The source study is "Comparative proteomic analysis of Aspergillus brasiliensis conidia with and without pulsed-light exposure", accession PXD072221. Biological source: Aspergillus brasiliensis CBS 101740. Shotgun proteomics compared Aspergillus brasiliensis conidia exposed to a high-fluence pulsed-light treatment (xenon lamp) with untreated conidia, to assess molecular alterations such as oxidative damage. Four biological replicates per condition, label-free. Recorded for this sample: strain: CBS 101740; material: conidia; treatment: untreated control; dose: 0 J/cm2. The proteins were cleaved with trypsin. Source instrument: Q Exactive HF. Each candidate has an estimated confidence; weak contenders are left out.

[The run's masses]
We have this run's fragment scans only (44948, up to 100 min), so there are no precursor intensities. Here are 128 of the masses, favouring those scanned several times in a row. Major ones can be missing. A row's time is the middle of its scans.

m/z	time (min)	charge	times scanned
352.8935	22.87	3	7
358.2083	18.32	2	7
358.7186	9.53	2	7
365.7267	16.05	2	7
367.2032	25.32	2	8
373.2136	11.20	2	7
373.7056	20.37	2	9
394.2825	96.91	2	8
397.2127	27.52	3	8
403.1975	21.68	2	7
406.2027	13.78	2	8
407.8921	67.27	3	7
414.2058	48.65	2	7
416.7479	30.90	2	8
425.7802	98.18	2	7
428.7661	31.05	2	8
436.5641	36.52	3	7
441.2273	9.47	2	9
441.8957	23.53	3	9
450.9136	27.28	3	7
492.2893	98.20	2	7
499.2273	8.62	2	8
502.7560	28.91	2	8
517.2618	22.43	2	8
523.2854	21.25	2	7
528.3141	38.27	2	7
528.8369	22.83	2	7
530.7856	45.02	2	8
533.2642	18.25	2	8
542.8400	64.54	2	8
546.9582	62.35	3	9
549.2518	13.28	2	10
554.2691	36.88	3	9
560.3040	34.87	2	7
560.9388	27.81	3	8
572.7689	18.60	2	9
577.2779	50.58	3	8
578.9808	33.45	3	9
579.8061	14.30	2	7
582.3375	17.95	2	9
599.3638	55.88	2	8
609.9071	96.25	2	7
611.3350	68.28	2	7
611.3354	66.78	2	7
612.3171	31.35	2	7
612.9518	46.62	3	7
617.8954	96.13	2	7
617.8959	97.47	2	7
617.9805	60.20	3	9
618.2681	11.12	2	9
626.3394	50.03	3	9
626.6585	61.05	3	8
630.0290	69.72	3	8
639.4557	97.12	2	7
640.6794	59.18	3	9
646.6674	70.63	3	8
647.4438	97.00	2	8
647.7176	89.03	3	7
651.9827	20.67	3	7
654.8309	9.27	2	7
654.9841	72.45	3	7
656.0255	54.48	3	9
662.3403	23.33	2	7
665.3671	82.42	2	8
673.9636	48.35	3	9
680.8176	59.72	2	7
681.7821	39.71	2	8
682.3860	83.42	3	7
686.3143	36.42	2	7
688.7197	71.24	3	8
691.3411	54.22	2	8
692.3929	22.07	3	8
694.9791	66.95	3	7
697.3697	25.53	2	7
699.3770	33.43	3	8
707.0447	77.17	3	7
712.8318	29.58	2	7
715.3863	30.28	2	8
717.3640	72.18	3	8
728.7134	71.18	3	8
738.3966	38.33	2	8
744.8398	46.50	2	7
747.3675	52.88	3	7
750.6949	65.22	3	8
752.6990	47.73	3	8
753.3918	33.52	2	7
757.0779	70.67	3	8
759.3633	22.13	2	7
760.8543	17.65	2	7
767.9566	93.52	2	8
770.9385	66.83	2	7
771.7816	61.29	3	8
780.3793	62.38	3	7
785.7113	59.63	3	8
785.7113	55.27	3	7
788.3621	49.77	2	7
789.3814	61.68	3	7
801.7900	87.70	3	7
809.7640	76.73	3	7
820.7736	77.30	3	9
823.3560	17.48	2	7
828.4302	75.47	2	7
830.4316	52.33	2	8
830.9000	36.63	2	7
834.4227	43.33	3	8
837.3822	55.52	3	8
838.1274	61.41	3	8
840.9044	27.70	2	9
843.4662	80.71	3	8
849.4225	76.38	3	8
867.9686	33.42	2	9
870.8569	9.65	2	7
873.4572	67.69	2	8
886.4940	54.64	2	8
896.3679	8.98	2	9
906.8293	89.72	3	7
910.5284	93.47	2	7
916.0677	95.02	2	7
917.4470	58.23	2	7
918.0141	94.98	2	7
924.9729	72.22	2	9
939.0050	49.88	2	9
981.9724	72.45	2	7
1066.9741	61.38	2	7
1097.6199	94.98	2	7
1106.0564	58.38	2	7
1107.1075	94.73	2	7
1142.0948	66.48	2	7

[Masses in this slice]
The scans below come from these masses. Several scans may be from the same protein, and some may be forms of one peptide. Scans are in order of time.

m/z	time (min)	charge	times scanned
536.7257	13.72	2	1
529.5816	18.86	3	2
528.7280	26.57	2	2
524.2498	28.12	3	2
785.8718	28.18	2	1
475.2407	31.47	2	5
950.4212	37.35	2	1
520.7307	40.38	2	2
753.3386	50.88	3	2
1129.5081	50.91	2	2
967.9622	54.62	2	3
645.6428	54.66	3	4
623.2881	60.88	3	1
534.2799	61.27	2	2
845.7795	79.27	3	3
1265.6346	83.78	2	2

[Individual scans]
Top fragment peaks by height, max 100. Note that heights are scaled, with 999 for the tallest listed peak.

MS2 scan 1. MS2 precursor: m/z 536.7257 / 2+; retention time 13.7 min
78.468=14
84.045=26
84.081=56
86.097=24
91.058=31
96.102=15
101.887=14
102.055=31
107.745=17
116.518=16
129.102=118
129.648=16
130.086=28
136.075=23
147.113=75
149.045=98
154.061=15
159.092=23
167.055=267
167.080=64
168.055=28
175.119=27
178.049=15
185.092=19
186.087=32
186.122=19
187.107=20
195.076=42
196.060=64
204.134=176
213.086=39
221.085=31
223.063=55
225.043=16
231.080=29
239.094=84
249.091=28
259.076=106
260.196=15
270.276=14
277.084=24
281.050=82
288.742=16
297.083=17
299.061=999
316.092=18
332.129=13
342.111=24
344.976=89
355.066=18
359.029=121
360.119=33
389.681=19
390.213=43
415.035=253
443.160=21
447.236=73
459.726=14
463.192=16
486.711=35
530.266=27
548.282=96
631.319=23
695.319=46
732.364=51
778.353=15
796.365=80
Assigned peaks:
84.05 E-H2O immonium
84.08 K-NH3 immonium
102.06 a1
129.10 y1-H2O
130.09 y1-NH3
147.11 y1
159.09 W immonium
186.12 y2-H2O
187.11 y2-NH3
204.13 y2
213.09 b2-CH4SO
249.09 a2
259.08 b2-H2O
277.08 b2
360.12 b3-H2O
389.68 y7-H2O++
390.21 y3
447.24 y4
548.28 y5
631.32 y6-CH4SO
695.32 y6
732.36 y7-CH4SO
778.35 y7-H2O
796.37 y7
Putative peptide: EM[Oxidation]TM[Oxidation]TGWGK
P(correct): 0.99

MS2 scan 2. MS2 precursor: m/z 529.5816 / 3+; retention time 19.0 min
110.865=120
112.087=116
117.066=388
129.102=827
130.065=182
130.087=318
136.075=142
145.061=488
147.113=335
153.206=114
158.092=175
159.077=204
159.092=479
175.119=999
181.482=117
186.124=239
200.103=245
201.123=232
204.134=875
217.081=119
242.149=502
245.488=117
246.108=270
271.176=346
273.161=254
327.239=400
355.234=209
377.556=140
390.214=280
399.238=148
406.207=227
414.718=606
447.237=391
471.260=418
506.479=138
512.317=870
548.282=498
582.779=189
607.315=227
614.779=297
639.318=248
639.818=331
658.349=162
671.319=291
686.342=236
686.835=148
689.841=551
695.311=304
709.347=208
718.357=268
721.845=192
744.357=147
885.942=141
Against scan 1, this peptide measures about 514.29 Da heavier. The peaks in common include scan 1's y1, y2, y3, y4, y5 and y6.
Assigned peaks:
112.09 R-NH3 immonium
117.07 a2
129.10 y1-H2O
130.09 y1-NH3
145.06 b2
147.11 y1
159.09 W immonium
186.12 y2-H2O
204.13 y2
246.11 b3
390.21 y3
399.24 int LRE
447.24 y4
548.28 y5
582.78 y10-CH4SO++
614.78 y10++
639.32 y11-CH4SO++
639.82 y11-CH4SO++ M+1
671.32 y11++
689.84 y12-CH4SO++
695.31 y6
721.85 y12++
Putative peptide: SGTLREM[Oxidation]TM[Oxidation]TGWGK
P(correct): 0.99

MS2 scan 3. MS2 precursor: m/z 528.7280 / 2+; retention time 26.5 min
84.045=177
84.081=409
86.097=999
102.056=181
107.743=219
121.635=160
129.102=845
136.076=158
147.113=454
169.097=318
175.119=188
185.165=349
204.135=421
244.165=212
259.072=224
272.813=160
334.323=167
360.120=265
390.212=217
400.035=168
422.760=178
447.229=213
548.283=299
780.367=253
Compared with scan 1, the neutral mass is about 16.00 Da lighter. Shared peaks include scan 1's y1, y2, y3, y4 and y5. Moved by the same mass: scan 1's y7 to 780.37.
Assigned peaks:
84.05 E-H2O immonium
84.08 K-NH3 immonium
102.06 a1
129.10 y1-H2O
147.11 y1
204.14 y2
259.07 b2-H2O
360.12 b3-H2O
390.21 y3
447.23 y4
548.28 y5
780.37 y7
Putative peptide: EM[Oxidation]TMTGWGK
P(correct): 0.99

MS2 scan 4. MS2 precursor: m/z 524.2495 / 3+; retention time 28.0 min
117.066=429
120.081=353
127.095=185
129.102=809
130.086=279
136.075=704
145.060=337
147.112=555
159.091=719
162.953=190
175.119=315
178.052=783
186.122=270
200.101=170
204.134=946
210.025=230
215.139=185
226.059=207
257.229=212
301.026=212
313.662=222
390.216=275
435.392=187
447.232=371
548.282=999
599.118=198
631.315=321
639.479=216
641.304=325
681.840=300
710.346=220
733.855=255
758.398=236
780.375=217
Relative to scan 2, the neutral mass is about 16.00 Da lighter. The peaks in common include that scan's b2, y1, y2, y3, y4 and y5.
Assigned peaks:
117.07 a2
129.10 y1-H2O
130.09 y1-NH3
145.06 b2
147.11 y1
159.09 W immonium
186.12 y2-H2O
204.13 y2
215.14 int TL
313.66 b6-H2O++
390.22 y3
447.23 y4
548.28 y5
733.86 y13-NH3++
780.38 y7
Putative peptide: SGTLREM[Oxidation]TMTGWGK
P(correct): 0.90
Lower-ranked matches: SGTLREMTM[Oxidation]TGWGK (confidence 0.10)

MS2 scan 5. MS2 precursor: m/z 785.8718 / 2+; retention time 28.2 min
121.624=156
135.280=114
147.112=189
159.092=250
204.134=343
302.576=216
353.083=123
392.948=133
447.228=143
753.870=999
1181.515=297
Assigned peaks:
147.11 y1
159.09 W immonium
204.13 y2
447.23 y4
753.87 precursor-CH4SO++
1181.52 b11
Putative peptide: SGTLREM[Oxidation]TMTGWGK
P(correct): 0.50
Lower-ranked matches: SGTLREMTM[Oxidation]TGWGK (confidence 0.40)

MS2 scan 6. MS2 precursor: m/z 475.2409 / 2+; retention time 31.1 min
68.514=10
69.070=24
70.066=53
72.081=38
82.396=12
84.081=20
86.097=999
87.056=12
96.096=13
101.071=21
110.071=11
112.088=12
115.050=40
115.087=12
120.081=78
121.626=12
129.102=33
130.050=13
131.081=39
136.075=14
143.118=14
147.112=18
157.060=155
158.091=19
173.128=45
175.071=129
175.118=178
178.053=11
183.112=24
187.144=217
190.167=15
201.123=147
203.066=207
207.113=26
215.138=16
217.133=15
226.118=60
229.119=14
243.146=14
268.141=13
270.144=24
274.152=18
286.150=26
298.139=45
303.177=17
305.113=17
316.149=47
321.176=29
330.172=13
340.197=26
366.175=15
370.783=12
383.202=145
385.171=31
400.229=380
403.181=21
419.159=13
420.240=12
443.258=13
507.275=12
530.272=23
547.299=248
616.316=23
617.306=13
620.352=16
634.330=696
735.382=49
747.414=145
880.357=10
Assigned peaks:
70.07 P immonium
86.10 L/I immonium
101.07 Q immonium
112.09 R-NH3 immonium
120.08 F immonium
158.09 y1-NH3
173.13 int IS-CO
175.07 a2
175.12 y1
183.11 int IS-H2O
201.12 int IS
203.07 b2
226.12 int PQ
229.12 int DI
274.15 y4++
286.15 y2-NH3
298.14 b3-H2O
303.18 y2
316.15 b3
383.20 y3-NH3
385.17 b4-H2O
400.23 y3
403.18 b4
530.27 y4-NH3
547.30 y4
616.32 y5-H2O
617.31 y5-NH3
634.33 y5
747.41 y6
Putative peptide: SDISFPQR
P(correct): 0.99

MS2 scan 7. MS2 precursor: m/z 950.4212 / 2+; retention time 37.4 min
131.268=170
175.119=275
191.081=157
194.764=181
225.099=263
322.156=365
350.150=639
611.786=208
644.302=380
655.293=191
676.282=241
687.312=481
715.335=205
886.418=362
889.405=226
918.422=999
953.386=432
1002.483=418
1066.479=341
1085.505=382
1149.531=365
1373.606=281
Assigned peaks:
175.12 y1
322.16 a2
350.15 b2
687.31 b5
715.34 y7-CH4SO
918.42 precursor-CH4SO++
953.39 y9
1002.48 y10-CH4SO
1066.48 y10
1373.61 y13-CH4SO
Putative peptide: YWLSHM[Oxidation]LSSPM[Oxidation]ASSDR
P(correct): 0.90

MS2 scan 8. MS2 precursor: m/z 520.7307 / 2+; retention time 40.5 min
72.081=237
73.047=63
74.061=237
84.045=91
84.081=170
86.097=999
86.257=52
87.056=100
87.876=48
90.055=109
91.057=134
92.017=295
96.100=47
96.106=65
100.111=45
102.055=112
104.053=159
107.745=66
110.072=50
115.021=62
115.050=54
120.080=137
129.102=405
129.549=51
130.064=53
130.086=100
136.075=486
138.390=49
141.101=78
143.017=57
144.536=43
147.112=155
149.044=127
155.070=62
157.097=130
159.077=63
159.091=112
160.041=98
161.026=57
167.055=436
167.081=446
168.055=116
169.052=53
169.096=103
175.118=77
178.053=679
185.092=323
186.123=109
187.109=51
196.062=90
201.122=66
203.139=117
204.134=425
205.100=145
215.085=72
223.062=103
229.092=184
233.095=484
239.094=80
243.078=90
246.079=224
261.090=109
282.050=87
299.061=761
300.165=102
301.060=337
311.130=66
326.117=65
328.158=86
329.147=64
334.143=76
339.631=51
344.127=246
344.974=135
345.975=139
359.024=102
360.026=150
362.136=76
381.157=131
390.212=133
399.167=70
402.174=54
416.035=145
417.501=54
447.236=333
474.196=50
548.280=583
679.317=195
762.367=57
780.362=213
Relative to scan 3, the neutral mass is about 15.99 Da lighter. The peaks in common include that scan's y1, y2, y3, y4, y5 and y7.
Assigned peaks:
74.06 T immonium
84.05 E-H2O immonium
84.08 K-NH3 immonium
102.06 a1
104.05 M immonium
129.10 y1-H2O
130.09 y1-NH3
147.11 y1
159.09 W immonium
186.12 y2-H2O
187.11 y2-NH3
204.13 y2
233.10 a2
243.08 b2-H2O
261.09 b2
334.14 a3
344.13 b3-H2O
362.14 b3
390.21 y3
402.17 int TGWG
447.24 y4
548.28 y5
679.32 y6
780.36 y7
Putative peptide: EMTMTGWGK
P(correct): 0.99

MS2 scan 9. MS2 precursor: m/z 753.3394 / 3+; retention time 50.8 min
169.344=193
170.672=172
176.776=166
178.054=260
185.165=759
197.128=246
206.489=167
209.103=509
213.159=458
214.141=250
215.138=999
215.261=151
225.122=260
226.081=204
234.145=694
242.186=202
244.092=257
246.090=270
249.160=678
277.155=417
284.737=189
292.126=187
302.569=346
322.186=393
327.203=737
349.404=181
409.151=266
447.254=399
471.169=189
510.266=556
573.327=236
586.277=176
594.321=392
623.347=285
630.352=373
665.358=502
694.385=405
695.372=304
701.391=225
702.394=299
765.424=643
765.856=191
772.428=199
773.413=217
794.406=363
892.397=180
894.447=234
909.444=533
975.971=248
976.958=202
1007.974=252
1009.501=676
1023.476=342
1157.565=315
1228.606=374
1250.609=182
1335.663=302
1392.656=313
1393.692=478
Assigned peaks:
185.17 a2
213.16 b2
234.15 y2
327.20 b3
409.15 int NMY
447.25 y4
594.32 y5
665.36 y6
794.41 y7
892.40 y8-NH3
909.44 y8
1023.48 y9
Putative peptide: LVNMYQENDQNDEAFNVSK
P(correct): 0.99
Likely interfering peptide: EIGSSM[Oxidation]DKPSSINEAAITSFR (3+), giving y2 322.19, y4 510.27, y5 623.35, y6 694.39, y7 765.42

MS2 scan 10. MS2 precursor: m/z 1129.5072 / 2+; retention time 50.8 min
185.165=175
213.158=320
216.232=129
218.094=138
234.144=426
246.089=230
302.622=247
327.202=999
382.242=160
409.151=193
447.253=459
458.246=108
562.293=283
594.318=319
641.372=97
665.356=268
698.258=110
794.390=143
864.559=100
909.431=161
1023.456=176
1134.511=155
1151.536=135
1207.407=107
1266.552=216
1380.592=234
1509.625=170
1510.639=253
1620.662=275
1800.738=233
Same neutral mass as scan 9, in a different charge state and at about the same time. The peaks in common include that scan's b3, y2, y4, y5, y6, y7, y8 and y9.
Assigned peaks:
185.17 a2
213.16 b2
218.09 int NM-CO
234.14 y2
246.09 int NM
327.20 b3
409.15 int NMY
447.25 y4
458.25 b4
594.32 y5
665.36 y6
794.39 y7
909.43 y8
1023.46 y9
1134.51 y10-NH3
1151.54 y10
1266.55 y11
1380.59 y12
1509.63 y13
1510.64 y13 M+1
1620.66 y14-NH3
1800.74 y15
Putative peptide: LVNMYQENDQNDEAFNVSK
P(correct): 0.99

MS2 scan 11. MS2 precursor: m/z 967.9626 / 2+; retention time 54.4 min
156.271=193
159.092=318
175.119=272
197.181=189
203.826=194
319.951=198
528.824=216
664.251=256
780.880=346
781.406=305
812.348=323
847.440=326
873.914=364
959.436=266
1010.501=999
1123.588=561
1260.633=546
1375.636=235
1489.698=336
Assigned peaks:
159.09 W immonium
175.12 y1
780.88 y13++
847.44 y7
873.91 y14++
959.44 precursor-NH3++
1010.50 y8
1123.59 y9
1260.63 y10
1489.70 y12
Putative peptide: TSWANDHLYQAWTVSR
P(correct): 0.99

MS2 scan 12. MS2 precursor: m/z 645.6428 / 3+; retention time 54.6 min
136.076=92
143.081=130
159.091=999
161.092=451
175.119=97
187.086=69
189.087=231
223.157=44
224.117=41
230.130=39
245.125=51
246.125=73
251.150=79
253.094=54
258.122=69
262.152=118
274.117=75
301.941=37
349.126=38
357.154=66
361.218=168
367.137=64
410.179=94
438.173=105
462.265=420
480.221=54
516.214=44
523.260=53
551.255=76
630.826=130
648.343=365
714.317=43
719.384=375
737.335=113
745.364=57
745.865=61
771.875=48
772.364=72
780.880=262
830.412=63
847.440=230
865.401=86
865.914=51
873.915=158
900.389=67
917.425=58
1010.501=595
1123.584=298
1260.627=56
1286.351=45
Same neutral mass as scan 11, at another charge and at about the same time. Recurring here: scan 11's y1, y7, y8, y9, y10, y13++ and y14++.
Assigned peaks:
136.08 Y immonium
159.09 W immonium
161.09 a2
175.12 y1
189.09 b2
230.13 int WA-CO
245.13 y2-NH3
246.13 int SW-CO
251.15 int HL
253.09 int DH
258.12 int WA
262.15 y2
274.12 int SW
357.15 b3-H2O
361.22 y3
367.14 int NDH
438.17 int ANDH
462.27 y4
480.22 int NDHL
630.83 y10++
648.34 y5
719.38 y6
737.34 b12++
745.36 y12++
745.87 y12++ M+1
771.88 y13-H2O++
772.36 y13-NH3++
780.88 y13++
830.41 y7-NH3
847.44 y7
865.40 y14-NH3++
873.92 y14++
917.43 y15++
1010.50 y8
1123.58 y9
1260.63 y10
Putative peptide: TSWANDHLYQAWTVSR
P(correct): 0.99

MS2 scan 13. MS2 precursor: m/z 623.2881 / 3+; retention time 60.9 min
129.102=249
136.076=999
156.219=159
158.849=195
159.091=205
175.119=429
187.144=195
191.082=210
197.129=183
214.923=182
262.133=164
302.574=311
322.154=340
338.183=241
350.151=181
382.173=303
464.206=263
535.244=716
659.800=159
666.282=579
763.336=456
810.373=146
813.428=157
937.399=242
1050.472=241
Assigned peaks:
136.08 Y immonium
159.09 W immonium
175.12 y1
322.15 a2
338.18 int LSH
350.15 b2
382.17 y7++
464.21 y4
535.24 y5
659.80 y12++
666.28 y6
763.34 y7
937.40 y9
1050.47 y10
Putative peptide: YWLSHMLSSPMASSDR
P(correct): 0.99

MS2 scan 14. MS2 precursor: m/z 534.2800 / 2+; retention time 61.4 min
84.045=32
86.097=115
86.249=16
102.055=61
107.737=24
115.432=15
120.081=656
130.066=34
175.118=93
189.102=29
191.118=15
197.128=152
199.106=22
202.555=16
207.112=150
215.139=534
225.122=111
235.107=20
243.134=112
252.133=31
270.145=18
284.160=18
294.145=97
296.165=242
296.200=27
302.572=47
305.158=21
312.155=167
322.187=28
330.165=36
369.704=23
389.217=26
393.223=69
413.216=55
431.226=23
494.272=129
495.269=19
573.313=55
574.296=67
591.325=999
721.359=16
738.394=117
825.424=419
Assigned peaks:
84.05 E-H2O immonium
86.10 L/I immonium
102.06 a1
120.08 F immonium
175.12 y1
199.11 int PT
207.11 int SF-CO
215.14 a2
225.12 b2-H2O
235.11 int SF
243.13 b2
252.13 int PTA-H2O
270.15 int PTA
296.17 y5++
305.16 y2-NH3
312.16 b3-H2O
322.19 y2
330.17 b3
369.70 y6++
393.22 y3
413.22 y7++
494.27 y4
573.31 y5-H2O
591.33 y5
721.36 y6-NH3
738.39 y6
825.42 y7
Putative peptide: ELSFPTAFR
P(correct): 0.99

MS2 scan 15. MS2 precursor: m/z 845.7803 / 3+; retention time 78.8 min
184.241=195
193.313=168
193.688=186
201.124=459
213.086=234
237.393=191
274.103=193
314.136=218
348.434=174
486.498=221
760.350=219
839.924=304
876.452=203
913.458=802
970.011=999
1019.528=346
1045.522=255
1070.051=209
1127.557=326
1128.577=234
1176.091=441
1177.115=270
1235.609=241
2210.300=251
Assigned peaks:
213.09 int PD
839.92 y14++
913.46 y15++
970.01 y16++
1019.53 y17++
1070.05 y18++
1127.56 y19++
1128.58 b20-H2O++
1176.09 y20++
Putative peptide: ALPDTVLFAQLELTNRESQFSR
P(correct): 0.90

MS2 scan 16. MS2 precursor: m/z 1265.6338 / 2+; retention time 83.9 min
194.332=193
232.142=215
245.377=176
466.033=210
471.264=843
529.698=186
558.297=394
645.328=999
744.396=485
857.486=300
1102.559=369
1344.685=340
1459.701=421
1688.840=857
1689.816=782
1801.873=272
Assigned peaks:
232.14 y2
471.26 y5
558.30 y6
645.33 y7
744.40 y8
857.49 y9
1102.56 y11
1344.69 y13
1459.70 y14
1688.84 y16
Putative peptide: GQLGASNTITQDLENMLVSSPAAGR
P(correct): 0.90

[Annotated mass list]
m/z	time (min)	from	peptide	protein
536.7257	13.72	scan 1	EM[Oxidation]TM[Oxidation]TGWGK	Nephrocystin 3-like N-terminal domain-containing protein (A0A1L9U5M6)
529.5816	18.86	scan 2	SGTLREM[Oxidation]TM[Oxidation]TGWGK	Nephrocystin 3-like N-terminal domain-containing protein (A0A1L9U5M6)
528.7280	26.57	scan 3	EM[Oxidation]TMTGWGK	Nephrocystin 3-like N-terminal domain-containing protein (A0A1L9U5M6)
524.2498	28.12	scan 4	SGTLREM[Oxidation]TMTGWGK (site uncertain)	Nephrocystin 3-like N-terminal domain-containing protein (A0A1L9U5M6)
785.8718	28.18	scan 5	SGTLREM[Oxidation]TMTGWGK (site uncertain)	Nephrocystin 3-like N-terminal domain-containing protein (A0A1L9U5M6)
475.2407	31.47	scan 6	SDISFPQR	Nephrocystin 3-like N-terminal domain-containing protein (A0A1L9U5M6)
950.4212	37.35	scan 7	YWLSHM[Oxidation]LSSPM[Oxidation]ASSDR	Nephrocystin 3-like N-terminal domain-containing protein (A0A1L9U5M6)
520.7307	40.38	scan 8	EMTMTGWGK	Nephrocystin 3-like N-terminal domain-containing protein (A0A1L9U5M6)
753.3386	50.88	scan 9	LVNMYQENDQNDEAFNVSK	Nephrocystin 3-like N-terminal domain-containing protein (A0A1L9U5M6)
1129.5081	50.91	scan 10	LVNMYQENDQNDEAFNVSK	Nephrocystin 3-like N-terminal domain-containing protein (A0A1L9U5M6)
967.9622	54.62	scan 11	TSWANDHLYQAWTVSR	Nephrocystin 3-like N-terminal domain-containing protein (A0A1L9U5M6)
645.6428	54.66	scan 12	TSWANDHLYQAWTVSR	Nephrocystin 3-like N-terminal domain-containing protein (A0A1L9U5M6)
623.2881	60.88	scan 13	YWLSHMLSSPMASSDR	Nephrocystin 3-like N-terminal domain-containing protein (A0A1L9U5M6)
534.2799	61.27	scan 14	ELSFPTAFR	Nephrocystin 3-like N-terminal domain-containing protein (A0A1L9U5M6)
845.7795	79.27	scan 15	ALPDTVLFAQLELTNRESQFSR	Nephrocystin 3-like N-terminal domain-containing protein (A0A1L9U5M6)
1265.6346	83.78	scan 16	GQLGASNTITQDLENMLVSSPAAGR	Nephrocystin 3-like N-terminal domain-containing protein (A0A1L9U5M6)

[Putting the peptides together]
- Scans 1, 2, 3, 4, 5, 6, 7, 8, 9, 10, 11, 12, 13, 14, 15 and 16: 9 peptides of Nephrocystin 3-like N-terminal domain-containing protein (ASPBRDRAFT_162737, A0A1L9U5M6). These scans cover residues 676-700, 702-723, 764-804, 812-833 and 840-858 of its 2001 residues.